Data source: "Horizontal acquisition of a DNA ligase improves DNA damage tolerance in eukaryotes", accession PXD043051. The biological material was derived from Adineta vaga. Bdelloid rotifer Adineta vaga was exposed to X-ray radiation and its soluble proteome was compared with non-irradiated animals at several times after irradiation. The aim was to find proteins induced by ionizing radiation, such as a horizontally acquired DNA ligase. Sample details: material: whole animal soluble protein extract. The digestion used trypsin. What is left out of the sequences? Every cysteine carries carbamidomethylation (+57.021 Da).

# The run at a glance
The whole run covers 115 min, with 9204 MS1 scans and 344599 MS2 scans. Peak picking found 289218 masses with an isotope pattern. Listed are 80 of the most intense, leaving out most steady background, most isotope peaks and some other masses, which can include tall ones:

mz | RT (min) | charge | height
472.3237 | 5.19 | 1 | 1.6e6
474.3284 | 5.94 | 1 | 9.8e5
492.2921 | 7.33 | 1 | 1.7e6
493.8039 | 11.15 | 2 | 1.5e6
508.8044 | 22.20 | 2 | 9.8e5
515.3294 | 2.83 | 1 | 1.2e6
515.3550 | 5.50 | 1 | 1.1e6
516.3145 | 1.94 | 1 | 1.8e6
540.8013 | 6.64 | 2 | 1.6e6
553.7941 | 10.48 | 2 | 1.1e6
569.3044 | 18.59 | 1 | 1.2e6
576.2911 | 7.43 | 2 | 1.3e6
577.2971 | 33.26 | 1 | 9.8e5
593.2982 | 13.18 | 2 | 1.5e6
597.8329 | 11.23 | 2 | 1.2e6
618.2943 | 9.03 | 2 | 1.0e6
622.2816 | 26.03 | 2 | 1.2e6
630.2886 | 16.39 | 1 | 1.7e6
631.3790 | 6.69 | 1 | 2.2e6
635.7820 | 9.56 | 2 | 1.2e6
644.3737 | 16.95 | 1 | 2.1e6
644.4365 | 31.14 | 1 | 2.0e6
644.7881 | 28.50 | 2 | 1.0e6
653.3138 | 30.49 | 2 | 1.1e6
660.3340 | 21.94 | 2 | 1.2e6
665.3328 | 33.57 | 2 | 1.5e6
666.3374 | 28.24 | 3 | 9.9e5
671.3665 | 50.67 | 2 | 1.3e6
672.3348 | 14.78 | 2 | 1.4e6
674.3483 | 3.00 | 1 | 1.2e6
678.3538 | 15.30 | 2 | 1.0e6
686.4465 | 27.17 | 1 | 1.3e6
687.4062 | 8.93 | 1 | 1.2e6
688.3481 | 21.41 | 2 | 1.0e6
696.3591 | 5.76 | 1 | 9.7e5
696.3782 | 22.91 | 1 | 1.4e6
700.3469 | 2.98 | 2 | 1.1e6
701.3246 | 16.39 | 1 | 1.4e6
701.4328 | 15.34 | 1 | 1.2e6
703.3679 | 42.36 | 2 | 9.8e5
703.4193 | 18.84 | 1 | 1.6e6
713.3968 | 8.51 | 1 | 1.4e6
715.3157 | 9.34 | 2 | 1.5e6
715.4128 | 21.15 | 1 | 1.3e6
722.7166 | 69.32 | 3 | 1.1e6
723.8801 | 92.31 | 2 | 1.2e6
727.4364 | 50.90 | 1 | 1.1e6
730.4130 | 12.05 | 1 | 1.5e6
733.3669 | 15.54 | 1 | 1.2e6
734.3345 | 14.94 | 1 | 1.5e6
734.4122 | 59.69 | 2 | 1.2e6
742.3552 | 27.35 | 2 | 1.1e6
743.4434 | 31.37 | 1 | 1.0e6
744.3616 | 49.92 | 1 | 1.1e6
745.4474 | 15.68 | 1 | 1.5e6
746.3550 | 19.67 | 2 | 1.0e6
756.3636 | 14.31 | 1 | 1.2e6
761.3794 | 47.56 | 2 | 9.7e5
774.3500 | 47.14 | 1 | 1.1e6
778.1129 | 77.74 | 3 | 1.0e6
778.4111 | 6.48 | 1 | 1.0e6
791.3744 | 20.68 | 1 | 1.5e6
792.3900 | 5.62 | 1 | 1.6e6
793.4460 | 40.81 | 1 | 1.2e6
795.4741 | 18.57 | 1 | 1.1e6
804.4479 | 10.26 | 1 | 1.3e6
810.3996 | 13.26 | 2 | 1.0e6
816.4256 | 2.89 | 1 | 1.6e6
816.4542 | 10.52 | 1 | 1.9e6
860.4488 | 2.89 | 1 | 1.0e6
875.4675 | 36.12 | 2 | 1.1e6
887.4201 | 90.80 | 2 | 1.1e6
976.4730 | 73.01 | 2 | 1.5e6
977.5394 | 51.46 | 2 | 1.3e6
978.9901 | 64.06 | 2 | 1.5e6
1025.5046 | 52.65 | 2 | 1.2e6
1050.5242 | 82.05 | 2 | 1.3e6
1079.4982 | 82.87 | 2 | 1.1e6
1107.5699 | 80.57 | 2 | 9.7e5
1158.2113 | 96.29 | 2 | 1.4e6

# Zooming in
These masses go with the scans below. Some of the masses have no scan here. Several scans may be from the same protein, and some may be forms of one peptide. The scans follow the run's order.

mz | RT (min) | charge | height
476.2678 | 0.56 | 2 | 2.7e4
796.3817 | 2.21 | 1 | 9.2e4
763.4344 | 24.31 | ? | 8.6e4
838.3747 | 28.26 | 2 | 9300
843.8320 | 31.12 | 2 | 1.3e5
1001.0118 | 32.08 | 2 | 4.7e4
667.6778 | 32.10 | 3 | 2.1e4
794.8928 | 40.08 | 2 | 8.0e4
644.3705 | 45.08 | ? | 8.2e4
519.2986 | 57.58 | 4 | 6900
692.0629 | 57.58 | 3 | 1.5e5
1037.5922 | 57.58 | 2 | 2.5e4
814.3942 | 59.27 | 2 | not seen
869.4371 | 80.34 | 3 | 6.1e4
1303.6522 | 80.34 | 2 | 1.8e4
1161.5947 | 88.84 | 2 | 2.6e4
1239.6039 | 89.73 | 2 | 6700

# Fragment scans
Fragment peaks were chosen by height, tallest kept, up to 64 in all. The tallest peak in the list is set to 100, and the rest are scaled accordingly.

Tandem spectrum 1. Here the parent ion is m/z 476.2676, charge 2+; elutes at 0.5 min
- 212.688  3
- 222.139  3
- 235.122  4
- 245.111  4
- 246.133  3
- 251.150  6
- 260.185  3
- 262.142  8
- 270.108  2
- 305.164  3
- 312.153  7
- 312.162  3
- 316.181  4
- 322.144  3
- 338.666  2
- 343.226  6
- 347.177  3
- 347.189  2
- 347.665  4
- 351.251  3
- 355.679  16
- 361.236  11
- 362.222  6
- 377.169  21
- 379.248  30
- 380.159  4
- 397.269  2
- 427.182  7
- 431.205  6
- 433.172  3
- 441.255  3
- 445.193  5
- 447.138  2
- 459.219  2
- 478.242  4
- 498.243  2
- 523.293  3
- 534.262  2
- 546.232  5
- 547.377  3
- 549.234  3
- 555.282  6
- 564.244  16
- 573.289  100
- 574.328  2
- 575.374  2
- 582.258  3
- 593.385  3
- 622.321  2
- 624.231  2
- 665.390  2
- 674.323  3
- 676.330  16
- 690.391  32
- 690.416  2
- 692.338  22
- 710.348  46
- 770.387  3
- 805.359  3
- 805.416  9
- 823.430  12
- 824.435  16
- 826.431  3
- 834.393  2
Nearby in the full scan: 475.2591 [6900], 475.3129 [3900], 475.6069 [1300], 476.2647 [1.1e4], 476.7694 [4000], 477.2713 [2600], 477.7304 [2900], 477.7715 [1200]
Proposed sequence: KLHPVDDK (near certain)
Peak assignments: y2 = 262.142 | y3 = 377.169 | y5 = 573.289 | y6 = 710.348 | y6(2+) = 355.679 | y7 = 823.430 | b3 = 379.248 | b5 = 575.374 | b6 = 690.391 | b7 = 805.416 | y2-NH3 = 245.111 | y5-H2O = 555.282 | y6-H2O = 692.338 | b3-H2O = 361.236 | b3-NH3 = 362.222 | a3 = 351.251 | a5 = 547.377 | internal-HP = 235.122 | internal-LH = 251.150 | internal-PVDD = 427.182

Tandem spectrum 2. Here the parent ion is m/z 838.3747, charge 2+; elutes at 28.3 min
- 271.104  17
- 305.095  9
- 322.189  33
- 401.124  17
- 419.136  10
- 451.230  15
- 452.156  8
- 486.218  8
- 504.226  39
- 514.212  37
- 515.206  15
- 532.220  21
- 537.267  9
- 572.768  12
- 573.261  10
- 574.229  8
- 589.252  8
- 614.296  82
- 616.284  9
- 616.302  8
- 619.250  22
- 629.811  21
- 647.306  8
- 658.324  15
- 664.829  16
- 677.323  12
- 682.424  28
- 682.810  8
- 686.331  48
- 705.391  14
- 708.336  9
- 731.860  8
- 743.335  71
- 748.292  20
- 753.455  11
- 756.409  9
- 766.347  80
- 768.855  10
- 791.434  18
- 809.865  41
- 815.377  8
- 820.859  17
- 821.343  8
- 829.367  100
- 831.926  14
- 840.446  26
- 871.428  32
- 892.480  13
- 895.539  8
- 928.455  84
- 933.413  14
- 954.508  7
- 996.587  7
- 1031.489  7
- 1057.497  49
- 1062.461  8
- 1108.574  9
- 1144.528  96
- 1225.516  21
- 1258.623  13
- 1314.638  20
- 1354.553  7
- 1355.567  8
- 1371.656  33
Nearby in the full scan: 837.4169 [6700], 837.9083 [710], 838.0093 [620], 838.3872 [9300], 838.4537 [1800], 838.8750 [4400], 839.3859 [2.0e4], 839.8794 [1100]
Proposed sequence: GSCGGLSEGKEYEFR (near certain)
Peak assignments: y2 = 322.189 | y3 = 451.230 | y4 = 614.296 | y5 = 743.335 | y6 = 871.428 | y7 = 928.455 | y8 = 1057.497 | y9 = 1144.528 | y9(2+) = 572.768 | y11 = 1314.638 | y12 = 1371.656 | y12(2+) = 686.331 | y13(2+) = 766.347 | y14(2+) = 809.865 | b3 = 305.095 | b5 = 419.136 | b6 = 532.220 | b7 = 619.250 | b8 = 748.292 | b10 = 933.413 | b11 = 1062.461 | b12 = 1225.516 | b13 = 1354.553 | y12-H2O(2+) = 677.323 | b5-H2O = 401.124 | b6-H2O = 514.212 | a6 = 504.226 | prec-H2O(2+) = 829.367 | b13 M+1 = 1355.567

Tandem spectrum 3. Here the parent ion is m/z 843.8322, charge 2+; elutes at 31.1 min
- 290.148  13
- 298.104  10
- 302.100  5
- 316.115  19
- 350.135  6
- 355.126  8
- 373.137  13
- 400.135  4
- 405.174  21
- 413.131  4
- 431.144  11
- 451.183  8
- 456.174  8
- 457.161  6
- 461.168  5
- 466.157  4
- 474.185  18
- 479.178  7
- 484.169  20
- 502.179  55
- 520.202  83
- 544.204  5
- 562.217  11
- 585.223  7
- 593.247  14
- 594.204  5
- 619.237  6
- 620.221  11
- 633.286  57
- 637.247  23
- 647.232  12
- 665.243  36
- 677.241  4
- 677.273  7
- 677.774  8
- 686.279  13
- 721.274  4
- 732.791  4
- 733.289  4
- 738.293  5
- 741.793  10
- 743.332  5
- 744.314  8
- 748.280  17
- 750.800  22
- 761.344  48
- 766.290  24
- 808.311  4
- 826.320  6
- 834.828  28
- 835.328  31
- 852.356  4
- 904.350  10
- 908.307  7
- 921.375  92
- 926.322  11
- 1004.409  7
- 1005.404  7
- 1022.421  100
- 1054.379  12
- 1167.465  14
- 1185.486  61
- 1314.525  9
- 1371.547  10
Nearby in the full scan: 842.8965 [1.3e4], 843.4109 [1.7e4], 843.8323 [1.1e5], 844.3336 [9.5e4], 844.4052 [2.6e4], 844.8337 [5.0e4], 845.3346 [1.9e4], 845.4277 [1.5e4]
Proposed sequence: ADEGEYTCQIDDDR (near certain)
Peak assignments: y2 = 290.148 | y3 = 405.174 | y4 = 520.202 | y5 = 633.286 | y6 = 761.344 | y7 = 921.375 | y8 = 1022.421 | y9 = 1185.486 | y9(2+) = 593.247 | y10 = 1314.525 | y11 = 1371.547 | y11(2+) = 686.279 | y12(2+) = 750.800 | y13(2+) = 808.311 | b3 = 316.115 | b4 = 373.137 | b5 = 502.179 | b6 = 665.243 | b7 = 766.290 | b8 = 926.322 | b9 = 1054.379 | b10 = 1167.465 | y6-H2O = 743.332 | y6-NH3 = 744.314 | y7-NH3 = 904.350 | y8-H2O = 1004.409 | y8-NH3 = 1005.404 | y11-H2O(2+) = 677.273 | y12-H2O(2+) = 741.793 | b3-H2O = 298.104 | b4-H2O = 355.126 | b5-H2O = 484.169 | b6-H2O = 647.232 | b7-H2O = 748.280 | b8-H2O = 908.307 | a5 = 474.185 | a6 = 637.247 | a7 = 738.293 | prec-H2O(2+) = 834.828 | internal-DEG = 302.100 | internal-GEY = 350.135 | internal-DEGE = 431.144 | internal-GEYT = 451.183 | internal-EGEY = 479.178 | y11-H2O(2+) M+1 = 677.774 | prec-H2O(2+) M+1 = 835.328

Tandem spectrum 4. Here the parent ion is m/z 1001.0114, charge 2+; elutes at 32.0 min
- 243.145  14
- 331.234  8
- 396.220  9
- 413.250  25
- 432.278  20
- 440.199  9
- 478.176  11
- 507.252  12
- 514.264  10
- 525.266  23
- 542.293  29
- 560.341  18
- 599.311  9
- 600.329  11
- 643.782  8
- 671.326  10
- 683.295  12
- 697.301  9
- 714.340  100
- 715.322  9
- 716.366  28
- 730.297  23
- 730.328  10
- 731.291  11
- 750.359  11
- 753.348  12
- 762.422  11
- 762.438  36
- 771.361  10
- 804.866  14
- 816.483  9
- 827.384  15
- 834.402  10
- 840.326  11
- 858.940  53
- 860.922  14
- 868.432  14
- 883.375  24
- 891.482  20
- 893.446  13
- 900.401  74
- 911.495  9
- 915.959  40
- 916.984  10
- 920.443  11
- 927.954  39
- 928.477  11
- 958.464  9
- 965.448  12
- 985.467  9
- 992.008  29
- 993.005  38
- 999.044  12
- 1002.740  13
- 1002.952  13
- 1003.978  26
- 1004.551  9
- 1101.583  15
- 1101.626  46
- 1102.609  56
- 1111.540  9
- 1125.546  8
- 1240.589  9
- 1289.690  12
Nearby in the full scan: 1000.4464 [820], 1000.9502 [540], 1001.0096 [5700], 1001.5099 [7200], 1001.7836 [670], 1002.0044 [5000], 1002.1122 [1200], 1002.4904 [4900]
Proposed sequence: AVNKEGDGEPLETTGATLAK (near certain)
Peak assignments: y3 = 331.234 | y4 = 432.278 | y6 = 560.341 | y8 = 762.438 | y9 = 891.482 | y10 = 1004.551 | y11 = 1101.626 | y17(2+) = 858.940 | y18(2+) = 915.959 | b4 = 413.250 | b5 = 542.293 | b6 = 599.311 | b7 = 714.340 | b8 = 771.361 | b9 = 900.401 | b19(2+) = 927.954 | b4-NH3 = 396.220 | b5-NH3 = 525.266 | b8-H2O = 753.348 | b9-NH3 = 883.375 | b17-NH3(2+) = 827.384 | prec-H2O(2+) = 992.008 | internal-NK = 243.145

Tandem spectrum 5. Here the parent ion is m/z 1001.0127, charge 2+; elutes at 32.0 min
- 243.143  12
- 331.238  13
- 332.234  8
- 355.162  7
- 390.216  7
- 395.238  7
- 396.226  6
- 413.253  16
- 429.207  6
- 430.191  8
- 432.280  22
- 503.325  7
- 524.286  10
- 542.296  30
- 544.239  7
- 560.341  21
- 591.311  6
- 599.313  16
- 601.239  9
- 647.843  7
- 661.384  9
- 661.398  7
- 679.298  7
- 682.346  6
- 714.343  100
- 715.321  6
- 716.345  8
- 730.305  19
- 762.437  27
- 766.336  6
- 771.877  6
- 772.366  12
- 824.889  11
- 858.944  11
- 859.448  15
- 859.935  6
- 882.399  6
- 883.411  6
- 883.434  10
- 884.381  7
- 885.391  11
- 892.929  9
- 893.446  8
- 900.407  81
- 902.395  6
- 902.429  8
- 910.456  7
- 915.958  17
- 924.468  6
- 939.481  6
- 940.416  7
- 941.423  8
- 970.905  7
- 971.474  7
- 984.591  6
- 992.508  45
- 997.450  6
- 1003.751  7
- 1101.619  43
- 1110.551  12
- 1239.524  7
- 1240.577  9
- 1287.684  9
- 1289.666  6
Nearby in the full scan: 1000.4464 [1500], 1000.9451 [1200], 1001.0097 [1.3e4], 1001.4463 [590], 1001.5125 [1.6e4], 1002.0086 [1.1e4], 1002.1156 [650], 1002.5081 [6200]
The same precursor as scan 4 and at about the same time. Recurring here: that scan's b9, y3, y4, y6, y8, y11, y17(2+) and y18(2+).
Proposed sequence: AVNKEGDGEPLETTGATLAK (near certain)
Peak assignments: y3 = 331.238 | y4 = 432.280 | y5 = 503.325 | y6 = 560.341 | y7 = 661.384 | y8 = 762.437 | y11 = 1101.619 | y13 = 1287.684 | y17(2+) = 858.944 | y18(2+) = 915.958 | b4 = 413.253 | b5 = 542.296 | b6 = 599.313 | b7 = 714.343 | b9 = 900.407 | b10 = 997.450 | b11 = 1110.551 | b4-H2O = 395.238 | b4-NH3 = 396.226 | b5-H2O = 524.286 | b9-H2O = 882.399 | b18-H2O(2+) = 883.434 | prec-NH3(2+) = 992.508 | internal-NKEG = 429.207 | internal-KEGD = 430.191 | y17(2+) M+1 = 859.448

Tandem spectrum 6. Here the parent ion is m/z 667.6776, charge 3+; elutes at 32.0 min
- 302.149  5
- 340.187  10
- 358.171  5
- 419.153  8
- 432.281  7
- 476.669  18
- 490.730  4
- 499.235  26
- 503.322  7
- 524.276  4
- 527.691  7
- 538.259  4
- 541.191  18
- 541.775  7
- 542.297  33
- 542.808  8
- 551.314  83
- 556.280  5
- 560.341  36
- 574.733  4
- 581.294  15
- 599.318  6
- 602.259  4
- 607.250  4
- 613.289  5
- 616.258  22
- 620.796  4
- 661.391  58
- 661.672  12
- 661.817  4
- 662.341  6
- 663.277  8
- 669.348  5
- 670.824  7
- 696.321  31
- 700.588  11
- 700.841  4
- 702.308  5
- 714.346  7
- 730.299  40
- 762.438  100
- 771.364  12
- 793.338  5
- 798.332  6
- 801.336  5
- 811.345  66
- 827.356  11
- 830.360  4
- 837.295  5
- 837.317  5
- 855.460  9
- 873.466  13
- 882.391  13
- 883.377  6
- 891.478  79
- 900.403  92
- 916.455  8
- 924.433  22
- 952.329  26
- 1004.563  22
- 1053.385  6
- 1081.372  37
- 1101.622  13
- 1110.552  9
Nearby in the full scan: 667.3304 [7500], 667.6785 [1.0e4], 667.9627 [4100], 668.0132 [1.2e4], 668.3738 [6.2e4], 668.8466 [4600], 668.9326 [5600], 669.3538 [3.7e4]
Same neutral mass as scan 5, at another charge and at about the same time. Shared peaks include that scan's b9, b11, y4, y5, y6, y7, y8 and y11.
Proposed sequence: AVNKEGDGEPLETTGATLAK (near certain)
Peak assignments: y4 = 432.281 | y5 = 503.322 | y6 = 560.341 | y7 = 661.391 | y8 = 762.438 | y9 = 891.478 | y10 = 1004.563 | y11 = 1101.622 | y11(2+) = 551.314 | b5 = 542.297 | b6 = 599.318 | b7 = 714.346 | b8 = 771.364 | b9 = 900.403 | b10(2+) = 499.235 | b11 = 1110.552 | b13(2+) = 670.824 | y9-H2O = 873.466 | y11-NH3(2+) = 542.808 | b5-H2O = 524.276 | b9-H2O = 882.391 | b9-NH3 = 883.377 | b13-H2O(2+) = 661.817 | prec-H2O(3+) = 661.672 | internal-EPL = 340.187

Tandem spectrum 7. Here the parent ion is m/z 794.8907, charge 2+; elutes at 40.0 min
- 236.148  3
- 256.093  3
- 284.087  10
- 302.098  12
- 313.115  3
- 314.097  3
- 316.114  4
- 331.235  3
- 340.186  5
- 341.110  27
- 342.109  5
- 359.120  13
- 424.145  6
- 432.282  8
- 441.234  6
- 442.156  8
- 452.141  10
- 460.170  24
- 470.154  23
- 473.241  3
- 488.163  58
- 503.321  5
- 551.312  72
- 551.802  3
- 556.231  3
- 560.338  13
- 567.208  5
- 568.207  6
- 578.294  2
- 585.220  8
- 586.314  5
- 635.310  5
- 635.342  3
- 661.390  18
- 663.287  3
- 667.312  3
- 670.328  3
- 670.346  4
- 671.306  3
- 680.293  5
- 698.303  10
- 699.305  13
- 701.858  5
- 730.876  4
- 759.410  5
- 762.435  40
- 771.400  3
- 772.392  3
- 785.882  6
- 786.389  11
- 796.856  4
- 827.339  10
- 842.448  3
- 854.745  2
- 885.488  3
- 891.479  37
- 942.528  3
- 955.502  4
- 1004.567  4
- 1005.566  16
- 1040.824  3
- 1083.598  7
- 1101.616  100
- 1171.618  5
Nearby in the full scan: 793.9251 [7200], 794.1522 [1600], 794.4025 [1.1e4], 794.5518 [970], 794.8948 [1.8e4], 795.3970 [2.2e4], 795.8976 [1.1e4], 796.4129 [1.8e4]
Relative to scan 4, this peptide measures about 412.24 Da lighter. Recurring here: scan 4's y3, y4, y6, y8, y9, y10 and y11. Shifted by that mass: scan 4's b7 to 302.098 (b3 here), b8 to 359.120 (b4 here), b9 to 488.163 (b5 here).
Proposed sequence: EGDGEPLETTGATLAK (near certain)
Peak assignments: y3 = 331.235 | y4 = 432.282 | y5 = 503.321 | y6 = 560.338 | y7 = 661.390 | y8 = 762.435 | y9 = 891.479 | y10 = 1004.567 | y11 = 1101.616 | y11(2+) = 551.312 | y14(2+) = 701.858 | b3 = 302.098 | b4 = 359.120 | b5 = 488.163 | b6 = 585.220 | b7 = 698.303 | b8 = 827.339 | y11-H2O = 1083.598 | y13-H2O(2+) = 635.342 | b3-H2O = 284.087 | b4-H2O = 341.110 | b5-H2O = 470.154 | b6-H2O = 567.208 | b7-H2O = 680.293 | a5 = 460.170 | prec-H2O(2+) = 785.882 | internal-EPL = 340.186 | internal-PLET = 441.234 | prec-H2O(2+) M+1 = 786.389

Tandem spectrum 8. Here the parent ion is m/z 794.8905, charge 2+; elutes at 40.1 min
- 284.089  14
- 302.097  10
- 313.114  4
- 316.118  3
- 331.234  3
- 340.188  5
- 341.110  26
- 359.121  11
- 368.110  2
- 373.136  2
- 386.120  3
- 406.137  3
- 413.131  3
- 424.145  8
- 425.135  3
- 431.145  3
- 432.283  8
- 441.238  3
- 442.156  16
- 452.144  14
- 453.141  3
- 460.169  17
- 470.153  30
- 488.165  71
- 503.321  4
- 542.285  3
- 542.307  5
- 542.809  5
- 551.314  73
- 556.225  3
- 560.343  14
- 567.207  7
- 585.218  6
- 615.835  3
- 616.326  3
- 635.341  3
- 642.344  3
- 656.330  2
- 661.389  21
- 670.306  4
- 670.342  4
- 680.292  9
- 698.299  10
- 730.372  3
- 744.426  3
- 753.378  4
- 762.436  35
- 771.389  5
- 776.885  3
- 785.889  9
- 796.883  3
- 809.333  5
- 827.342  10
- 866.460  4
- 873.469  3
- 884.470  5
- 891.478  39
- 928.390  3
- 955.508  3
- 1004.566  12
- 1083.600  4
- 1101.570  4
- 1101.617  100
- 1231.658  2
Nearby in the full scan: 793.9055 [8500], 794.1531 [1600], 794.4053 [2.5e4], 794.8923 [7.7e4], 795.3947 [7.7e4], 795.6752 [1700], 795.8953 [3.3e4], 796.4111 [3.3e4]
The same precursor as scan 7 and at about the same time. Recurring here: that scan's y5, y6, y7, y8, y9, y10, y11 and y11(2+).
Proposed sequence: EGDGEPLETTGATLAK (near certain)
Peak assignments: y3 = 331.234 | y4 = 432.283 | y5 = 503.321 | y6 = 560.343 | y7 = 661.389 | y8 = 762.436 | y9 = 891.478 | y10 = 1004.566 | y11 = 1101.617 | y11(2+) = 551.314 | y12(2+) = 615.835 | y15(2+) = 730.372 | b3 = 302.097 | b4 = 359.121 | b5 = 488.165 | b6 = 585.218 | b7 = 698.299 | b8 = 827.342 | b9 = 928.390 | y8-H2O = 744.426 | y9-H2O = 873.469 | y11-H2O = 1083.600 | y11-H2O(2+) = 542.307 | y13-H2O(2+) = 635.341 | b3-H2O = 284.089 | b4-H2O = 341.110 | b5-H2O = 470.153 | b6-H2O = 567.207 | b7-H2O = 680.292 | b8-H2O = 809.333 | a5 = 460.169 | a7 = 670.306 | prec-H2O(2+) = 785.889 | internal-EPL = 340.188 | internal-PLET = 441.238 | internal-PLETT = 542.285 | y11-H2O(2+) M+1 = 542.809

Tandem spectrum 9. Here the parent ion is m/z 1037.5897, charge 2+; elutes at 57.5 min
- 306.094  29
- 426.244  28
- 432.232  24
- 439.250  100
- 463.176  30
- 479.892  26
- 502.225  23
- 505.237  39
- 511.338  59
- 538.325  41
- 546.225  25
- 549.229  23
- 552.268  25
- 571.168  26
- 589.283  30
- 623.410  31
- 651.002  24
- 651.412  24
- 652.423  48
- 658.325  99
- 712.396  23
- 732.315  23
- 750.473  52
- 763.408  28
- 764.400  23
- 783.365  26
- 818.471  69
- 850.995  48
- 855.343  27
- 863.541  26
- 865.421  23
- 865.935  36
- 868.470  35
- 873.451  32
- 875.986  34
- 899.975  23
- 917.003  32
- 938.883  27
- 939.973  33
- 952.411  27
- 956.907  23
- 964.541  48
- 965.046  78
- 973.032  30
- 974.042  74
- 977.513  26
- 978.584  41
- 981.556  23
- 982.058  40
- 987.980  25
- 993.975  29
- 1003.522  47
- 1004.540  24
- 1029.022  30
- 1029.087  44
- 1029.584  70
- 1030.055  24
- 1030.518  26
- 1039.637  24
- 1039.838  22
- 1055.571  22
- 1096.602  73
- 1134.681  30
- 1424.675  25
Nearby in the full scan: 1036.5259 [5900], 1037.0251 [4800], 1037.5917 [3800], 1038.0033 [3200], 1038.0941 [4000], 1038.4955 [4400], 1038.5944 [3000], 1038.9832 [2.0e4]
Proposed sequence: IPIDVIVLDRPGKPEGPMK (near certain)
Peak assignments: y4 = 432.232 | y6 = 658.325 | y10 = 1096.602 | y13(2+) = 712.396 | y15(2+) = 818.471 | y16(2+) = 875.986 | b4 = 439.250 | b5 = 538.325 | b6 = 651.412 | b7 = 750.473 | b9 = 978.584 | b10 = 1134.681 | b18(2+) = 964.541 | prec-NH3(2+) = 1029.087 | b18(2+) M+1 = 965.046 | prec-NH3(2+) M+1 = 1029.584

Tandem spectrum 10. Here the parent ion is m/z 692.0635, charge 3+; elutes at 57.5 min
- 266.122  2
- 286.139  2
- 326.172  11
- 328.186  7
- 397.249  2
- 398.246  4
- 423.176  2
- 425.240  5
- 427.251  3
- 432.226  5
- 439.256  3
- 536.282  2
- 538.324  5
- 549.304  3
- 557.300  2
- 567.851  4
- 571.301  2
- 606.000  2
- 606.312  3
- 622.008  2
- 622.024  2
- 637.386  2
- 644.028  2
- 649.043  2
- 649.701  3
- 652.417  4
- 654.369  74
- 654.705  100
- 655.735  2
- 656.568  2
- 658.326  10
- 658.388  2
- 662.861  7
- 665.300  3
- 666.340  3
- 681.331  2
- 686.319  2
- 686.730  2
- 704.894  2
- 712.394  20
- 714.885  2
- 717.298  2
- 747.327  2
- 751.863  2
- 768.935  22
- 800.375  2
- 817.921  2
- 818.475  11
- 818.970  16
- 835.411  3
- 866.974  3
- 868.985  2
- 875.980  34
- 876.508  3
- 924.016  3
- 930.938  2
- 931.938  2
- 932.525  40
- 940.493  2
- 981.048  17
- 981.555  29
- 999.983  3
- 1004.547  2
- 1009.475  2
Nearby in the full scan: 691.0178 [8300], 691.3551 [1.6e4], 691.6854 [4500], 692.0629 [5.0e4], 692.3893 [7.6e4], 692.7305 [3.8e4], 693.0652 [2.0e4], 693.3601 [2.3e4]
The same neutral mass as scan 9, at another charge and at about the same time. Shared peaks include that scan's b4, b5, y4, y6, y13(2+), y15(2+) and y16(2+).
Proposed sequence: IPIDVIVLDRPGKPEGPMK (near certain)
Peak assignments: y4 = 432.226 | y6 = 658.326 | y9 = 940.493 | y11(2+) = 606.312 | y12(2+) = 662.861 | y13(2+) = 712.394 | y14(2+) = 768.935 | y15(2+) = 818.475 | y16(2+) = 875.980 | y17(2+) = 932.525 | y18(2+) = 981.048 | y18(3+) = 654.369 | b4 = 439.256 | b5 = 538.324 | b10(2+) = 567.851 | y16-H2O(2+) = 866.974 | y17-NH3(2+) = 924.016 | internal-PID = 326.172 | internal-IDV = 328.186 | internal-PIDV = 425.240 | y18(3+) M+1 = 654.705 | y15(2+) M+1 = 818.970 | y18(2+) M+1 = 981.555

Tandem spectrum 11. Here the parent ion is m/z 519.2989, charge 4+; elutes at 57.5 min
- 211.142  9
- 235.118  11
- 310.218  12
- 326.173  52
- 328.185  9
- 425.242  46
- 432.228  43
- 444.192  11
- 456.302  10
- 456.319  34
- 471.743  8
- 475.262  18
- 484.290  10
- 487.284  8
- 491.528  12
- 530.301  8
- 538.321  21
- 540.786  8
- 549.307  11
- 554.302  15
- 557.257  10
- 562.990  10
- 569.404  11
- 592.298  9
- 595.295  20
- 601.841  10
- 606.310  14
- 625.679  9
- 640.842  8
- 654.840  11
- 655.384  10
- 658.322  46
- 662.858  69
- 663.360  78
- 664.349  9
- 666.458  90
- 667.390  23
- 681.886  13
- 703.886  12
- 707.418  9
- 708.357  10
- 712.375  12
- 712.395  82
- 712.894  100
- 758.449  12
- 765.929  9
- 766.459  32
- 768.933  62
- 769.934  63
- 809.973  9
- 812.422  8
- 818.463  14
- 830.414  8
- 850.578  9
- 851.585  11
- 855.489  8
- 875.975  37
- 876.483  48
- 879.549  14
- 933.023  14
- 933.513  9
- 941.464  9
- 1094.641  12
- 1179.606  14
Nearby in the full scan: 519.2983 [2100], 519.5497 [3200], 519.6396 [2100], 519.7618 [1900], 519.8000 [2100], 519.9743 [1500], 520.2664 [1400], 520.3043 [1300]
Same neutral mass as scan 9, in a different charge state and at about the same time. Recurring here: scan 9's b5, y4, y6, y13(2+), y15(2+) and y16(2+).
Proposed sequence: IPIDVIVLDRPGKPEGPMK (near certain)
Peak assignments: y4 = 432.228 | y6 = 658.322 | y11(2+) = 606.310 | y12(2+) = 662.858 | y13(2+) = 712.395 | y13(3+) = 475.262 | y14(2+) = 768.933 | y15(2+) = 818.463 | y16(2+) = 875.975 | b2 = 211.142 | b5 = 538.321 | y13-NH3(2+) = 703.886 | internal-PID = 326.173 | internal-IDV = 328.185 | internal-PIDV = 425.242 | internal-VLDR = 484.290 | y12(2+) M+1 = 663.360 | y13(2+) M+1 = 712.894 | y16(2+) M+1 = 876.483

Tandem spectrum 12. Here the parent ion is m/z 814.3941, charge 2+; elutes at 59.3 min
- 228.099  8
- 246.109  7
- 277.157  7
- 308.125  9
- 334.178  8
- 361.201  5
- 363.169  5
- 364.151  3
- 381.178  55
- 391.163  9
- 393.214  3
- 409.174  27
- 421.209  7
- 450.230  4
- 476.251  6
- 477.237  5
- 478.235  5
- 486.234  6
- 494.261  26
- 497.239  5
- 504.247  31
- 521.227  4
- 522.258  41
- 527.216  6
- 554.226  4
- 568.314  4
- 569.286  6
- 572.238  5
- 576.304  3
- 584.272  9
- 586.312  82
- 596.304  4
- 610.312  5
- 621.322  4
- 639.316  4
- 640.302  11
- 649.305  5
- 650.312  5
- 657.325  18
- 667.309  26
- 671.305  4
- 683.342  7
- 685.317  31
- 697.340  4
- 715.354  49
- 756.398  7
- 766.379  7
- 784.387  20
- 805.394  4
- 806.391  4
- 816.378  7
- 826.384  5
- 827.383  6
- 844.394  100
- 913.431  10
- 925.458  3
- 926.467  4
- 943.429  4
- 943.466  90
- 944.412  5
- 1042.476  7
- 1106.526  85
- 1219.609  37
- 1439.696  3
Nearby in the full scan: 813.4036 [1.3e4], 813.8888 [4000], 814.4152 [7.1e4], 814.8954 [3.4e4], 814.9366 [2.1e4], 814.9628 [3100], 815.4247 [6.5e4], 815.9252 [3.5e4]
Proposed sequence: TSGYLYVEEPQWR (near certain)
Peak assignments: y2 = 361.201 | y4 = 586.312 | y5 = 715.354 | y6 = 844.394 | y7 = 943.466 | y8 = 1106.526 | y9 = 1219.609 | y9(2+) = 610.312 | y11 = 1439.696 | b3 = 246.109 | b4 = 409.174 | b5 = 522.258 | b6 = 685.317 | b7 = 784.387 | b8 = 913.431 | b9 = 1042.476 | y4-NH3 = 569.286 | y5-H2O = 697.340 | y6-H2O = 826.384 | y7-H2O = 925.458 | b3-H2O = 228.099 | b4-H2O = 391.163 | b5-H2O = 504.247 | b6-H2O = 667.309 | b7-H2O = 766.379 | a4 = 381.178 | a5 = 494.261 | a6 = 657.325 | a7 = 756.398 | prec-H2O(2+) = 805.394 | internal-YL = 277.157 | internal-SGY = 308.125 | internal-GYL = 334.178 | internal-SGYL = 421.209 | internal-GYLY = 497.239 | internal-YVEE = 521.227

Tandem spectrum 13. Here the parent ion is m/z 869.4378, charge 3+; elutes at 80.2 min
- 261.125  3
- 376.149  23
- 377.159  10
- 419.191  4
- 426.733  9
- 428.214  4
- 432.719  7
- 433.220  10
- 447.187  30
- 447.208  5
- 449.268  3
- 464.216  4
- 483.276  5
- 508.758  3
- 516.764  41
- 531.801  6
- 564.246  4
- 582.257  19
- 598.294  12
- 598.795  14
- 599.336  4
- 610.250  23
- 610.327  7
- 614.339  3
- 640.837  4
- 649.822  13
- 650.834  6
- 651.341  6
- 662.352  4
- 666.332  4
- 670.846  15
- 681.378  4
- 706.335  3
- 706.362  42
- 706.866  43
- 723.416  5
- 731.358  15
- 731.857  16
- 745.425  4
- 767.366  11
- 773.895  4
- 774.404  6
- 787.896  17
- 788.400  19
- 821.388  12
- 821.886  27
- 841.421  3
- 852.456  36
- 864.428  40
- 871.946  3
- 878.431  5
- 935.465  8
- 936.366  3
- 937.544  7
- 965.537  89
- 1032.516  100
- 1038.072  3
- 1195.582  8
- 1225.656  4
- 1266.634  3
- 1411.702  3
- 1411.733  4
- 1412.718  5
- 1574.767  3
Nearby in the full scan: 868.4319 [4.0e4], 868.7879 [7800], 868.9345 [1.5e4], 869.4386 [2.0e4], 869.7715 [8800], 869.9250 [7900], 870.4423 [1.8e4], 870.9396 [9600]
Proposed sequence: AGRPLDLEIPYDAYPAPTMTWTK (near certain)
Peak assignments: y5 = 666.332 | y6 = 767.366 | y7 = 864.428 | y7(2+) = 432.719 | y8 = 935.465 | y9 = 1032.516 | y9(2+) = 516.764 | y10 = 1195.582 | y10(2+) = 598.294 | y11 = 1266.634 | y14(2+) = 821.388 | b6 = 610.327 | b7 = 723.416 | b8 = 852.456 | b8(2+) = 426.733 | b9 = 965.537 | b9(2+) = 483.276 | b10(2+) = 531.801 | b11 = 1225.656 | b12(2+) = 670.846 | b13 = 1411.733 | b13(2+) = 706.362 | b14 = 1574.767 | b14(2+) = 787.896 | b16(2+) = 871.946 | a9 = 937.544 | internal-PY = 261.125 | internal-PYD = 376.149 | internal-PYDA = 447.187 | internal-PYDAY = 610.250 | internal-PLDLEI = 681.378 | y10(2+) M+1 = 598.795 | b13(2+) M+1 = 706.866 | b14(2+) M+1 = 788.400

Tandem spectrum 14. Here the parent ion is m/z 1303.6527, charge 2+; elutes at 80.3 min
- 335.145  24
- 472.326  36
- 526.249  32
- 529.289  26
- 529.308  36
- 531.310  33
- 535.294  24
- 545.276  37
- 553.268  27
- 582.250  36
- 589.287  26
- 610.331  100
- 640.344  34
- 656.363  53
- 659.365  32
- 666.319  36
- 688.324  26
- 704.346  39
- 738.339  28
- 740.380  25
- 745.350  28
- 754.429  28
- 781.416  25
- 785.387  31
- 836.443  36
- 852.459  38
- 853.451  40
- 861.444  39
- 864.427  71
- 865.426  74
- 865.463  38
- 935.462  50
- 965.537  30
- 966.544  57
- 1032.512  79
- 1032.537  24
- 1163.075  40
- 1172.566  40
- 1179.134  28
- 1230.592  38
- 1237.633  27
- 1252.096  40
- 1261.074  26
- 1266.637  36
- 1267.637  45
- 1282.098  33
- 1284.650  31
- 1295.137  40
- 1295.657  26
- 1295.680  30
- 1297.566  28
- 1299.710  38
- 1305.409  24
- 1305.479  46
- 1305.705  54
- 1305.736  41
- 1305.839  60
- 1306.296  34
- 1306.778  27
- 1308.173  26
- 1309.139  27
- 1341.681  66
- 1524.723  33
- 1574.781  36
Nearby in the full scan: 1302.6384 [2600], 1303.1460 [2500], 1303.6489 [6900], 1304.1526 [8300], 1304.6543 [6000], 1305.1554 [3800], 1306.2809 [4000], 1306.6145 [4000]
Same neutral mass as scan 13, in a different charge state and at about the same time. The peaks in common include scan 13's b8, b9, b14, y5, y7, y8, y9 and y11.
Proposed sequence: AGRPLDLEIPYDAYPAPTMTWTK (very likely)
Peak assignments: y4 = 535.294 | y5 = 666.319 | y7 = 864.427 | y8 = 935.462 | y9 = 1032.512 | y11 = 1266.637 | b6 = 610.331 | b8 = 852.459 | b9 = 965.537 | b14 = 1574.781 | b22(2+) = 1230.592 | prec-NH3(2+) = 1295.137 | y7 M+1 = 865.426 | y11 M+1 = 1267.637

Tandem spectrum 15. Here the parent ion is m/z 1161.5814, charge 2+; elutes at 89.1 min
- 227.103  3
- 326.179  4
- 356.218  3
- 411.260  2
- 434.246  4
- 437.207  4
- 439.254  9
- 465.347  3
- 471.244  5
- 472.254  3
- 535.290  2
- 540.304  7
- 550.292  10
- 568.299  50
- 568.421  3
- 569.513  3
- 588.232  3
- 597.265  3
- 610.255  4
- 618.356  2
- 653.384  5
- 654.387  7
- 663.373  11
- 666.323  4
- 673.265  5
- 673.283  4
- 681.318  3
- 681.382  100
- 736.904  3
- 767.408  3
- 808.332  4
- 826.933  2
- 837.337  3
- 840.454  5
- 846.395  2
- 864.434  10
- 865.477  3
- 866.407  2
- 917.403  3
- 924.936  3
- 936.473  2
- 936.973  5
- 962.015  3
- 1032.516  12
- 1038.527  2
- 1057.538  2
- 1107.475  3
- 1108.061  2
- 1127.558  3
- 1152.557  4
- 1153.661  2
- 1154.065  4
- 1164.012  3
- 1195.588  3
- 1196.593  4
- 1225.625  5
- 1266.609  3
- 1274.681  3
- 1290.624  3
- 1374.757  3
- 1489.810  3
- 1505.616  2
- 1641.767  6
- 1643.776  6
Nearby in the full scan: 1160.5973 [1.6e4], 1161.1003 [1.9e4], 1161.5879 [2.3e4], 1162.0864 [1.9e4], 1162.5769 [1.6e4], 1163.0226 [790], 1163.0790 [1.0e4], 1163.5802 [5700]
Compared with scan 14, this peptide measures about 284.14 Da lighter. The peaks in common include that scan's y4, y5, y7, y9 and y11. Shifted by that mass: that scan's b9 to 681.382 (b6 here), b14 to 1290.624 (b11 here).
Proposed sequence: PLDLEIPYDAYPAPTMTWTK (near certain)
Peak assignments: y3 = 434.246 | y4 = 535.290 | y5 = 666.323 | y7 = 864.434 | y9 = 1032.516 | y10 = 1195.588 | y11 = 1266.609 | y14 = 1641.767 | b4 = 439.254 | b5 = 568.299 | b6 = 681.382 | b10 = 1127.558 | b11 = 1290.624 | b5-H2O = 550.292 | b6-H2O = 663.373 | b9-H2O = 1038.527 | a4 = 411.260 | a5 = 540.304 | a6 = 653.384 | prec-H2O(2+) = 1152.557 | internal-LEI = 356.218 | internal-LDLE = 471.244 | internal-PYDAY = 610.255 | y10 M+1 = 1196.593

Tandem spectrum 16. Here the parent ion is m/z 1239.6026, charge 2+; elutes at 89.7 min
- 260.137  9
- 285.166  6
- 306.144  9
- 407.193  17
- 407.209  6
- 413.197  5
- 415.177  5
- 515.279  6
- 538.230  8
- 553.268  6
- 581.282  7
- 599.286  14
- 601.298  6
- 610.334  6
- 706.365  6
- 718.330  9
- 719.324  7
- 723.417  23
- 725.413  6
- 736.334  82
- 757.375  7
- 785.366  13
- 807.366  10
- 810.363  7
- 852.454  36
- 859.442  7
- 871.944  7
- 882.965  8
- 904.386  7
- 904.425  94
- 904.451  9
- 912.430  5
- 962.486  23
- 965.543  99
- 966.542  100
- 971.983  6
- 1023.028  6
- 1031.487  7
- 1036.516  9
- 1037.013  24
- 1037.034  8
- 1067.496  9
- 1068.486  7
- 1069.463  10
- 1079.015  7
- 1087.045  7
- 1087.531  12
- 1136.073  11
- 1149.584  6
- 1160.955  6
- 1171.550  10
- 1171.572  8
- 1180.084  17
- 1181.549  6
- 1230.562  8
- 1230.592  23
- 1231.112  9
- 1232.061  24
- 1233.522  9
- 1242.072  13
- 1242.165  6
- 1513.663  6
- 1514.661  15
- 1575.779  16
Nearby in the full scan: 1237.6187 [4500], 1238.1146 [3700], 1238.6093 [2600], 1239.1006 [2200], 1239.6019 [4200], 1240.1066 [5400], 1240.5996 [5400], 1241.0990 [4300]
Relative to scan 14, this peptide measures about 128.10 Da lighter. Shared peaks include scan 14's b6, b8 and b9. Moved by the same mass: scan 14's y4 to 407.193 (y3 here), y5 to 538.230 (y4 here), y7 to 736.334 (y6 here), y8 to 807.366 (y7 here), y9 to 904.425 (y8 here).
Proposed sequence: AGRPLDLEIPYDAYPAPTMTWT (near certain)
Peak assignments: y2 = 306.144 | y3 = 407.193 | y4 = 538.230 | y6 = 736.334 | y7 = 807.366 | y8 = 904.425 | y9 = 1067.496 | y13 = 1513.663 | b3 = 285.166 | b6 = 610.334 | b7 = 723.417 | b8 = 852.454 | b9 = 965.543 | b13(2+) = 706.365 | b16(2+) = 871.944 | b19(2+) = 1036.516 | b20(2+) = 1087.045 | b21(2+) = 1180.084 | y6-H2O = 718.330 | b18-NH3(2+) = 962.486 | b21-NH3(2+) = 1171.572 | prec-H2O(2+) = 1230.592 | prec-NH3(2+) = 1231.112 | internal-PAPTMT = 599.286 | b9 M+1 = 966.542

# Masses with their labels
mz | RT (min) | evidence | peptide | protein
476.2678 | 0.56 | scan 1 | KLHPVDDK | non-specific serine/threonine protein kinase (A0A813X2V2)
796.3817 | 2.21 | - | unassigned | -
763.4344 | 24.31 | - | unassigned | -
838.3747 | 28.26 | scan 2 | GSCGGLSEGKEYEFR | non-specific serine/threonine protein kinase (A0A813X2V2)
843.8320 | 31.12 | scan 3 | ADEGEYTCQIDDDR | non-specific serine/threonine protein kinase (A0A813X2V2)
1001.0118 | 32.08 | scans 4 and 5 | AVNKEGDGEPLETTGATLAK | non-specific serine/threonine protein kinase (A0A813X2V2)
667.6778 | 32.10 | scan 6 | AVNKEGDGEPLETTGATLAK | non-specific serine/threonine protein kinase (A0A813X2V2)
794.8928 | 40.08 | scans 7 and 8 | EGDGEPLETTGATLAK | non-specific serine/threonine protein kinase (A0A813X2V2)
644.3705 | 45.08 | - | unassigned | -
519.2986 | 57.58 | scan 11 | IPIDVIVLDRPGKPEGPMK | non-specific serine/threonine protein kinase (A0A813X2V2)
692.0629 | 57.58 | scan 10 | IPIDVIVLDRPGKPEGPMK | non-specific serine/threonine protein kinase (A0A813X2V2)
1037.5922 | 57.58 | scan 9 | IPIDVIVLDRPGKPEGPMK | non-specific serine/threonine protein kinase (A0A813X2V2)
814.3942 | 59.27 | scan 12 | TSGYLYVEEPQWR | non-specific serine/threonine protein kinase (A0A813X2V2)
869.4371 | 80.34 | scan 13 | AGRPLDLEIPYDAYPAPTMTWTK | non-specific serine/threonine protein kinase (A0A813X2V2)
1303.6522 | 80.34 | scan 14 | AGRPLDLEIPYDAYPAPTMTWTK | non-specific serine/threonine protein kinase (A0A813X2V2)
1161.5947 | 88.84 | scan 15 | PLDLEIPYDAYPAPTMTWTK | non-specific serine/threonine protein kinase (A0A813X2V2)
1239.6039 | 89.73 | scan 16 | AGRPLDLEIPYDAYPAPTMTWT | non-specific serine/threonine protein kinase (A0A813X2V2)

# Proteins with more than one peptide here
- Scans 1, 2, 3, 4, 5, 6, 7, 8, 9, 10, 11, 12, 13, 14, 15 and 16: 10 peptides of non-specific serine/threonine protein kinase (EDS130_LOCUS7710, A0A813X2V2, Adineta ricciae). These scans cover residues 1152-1165, 1169-1181, 1244-1251, 1379-1401, 1451-1469, 1538-1557 and 1622-1636 of its 6378 residues.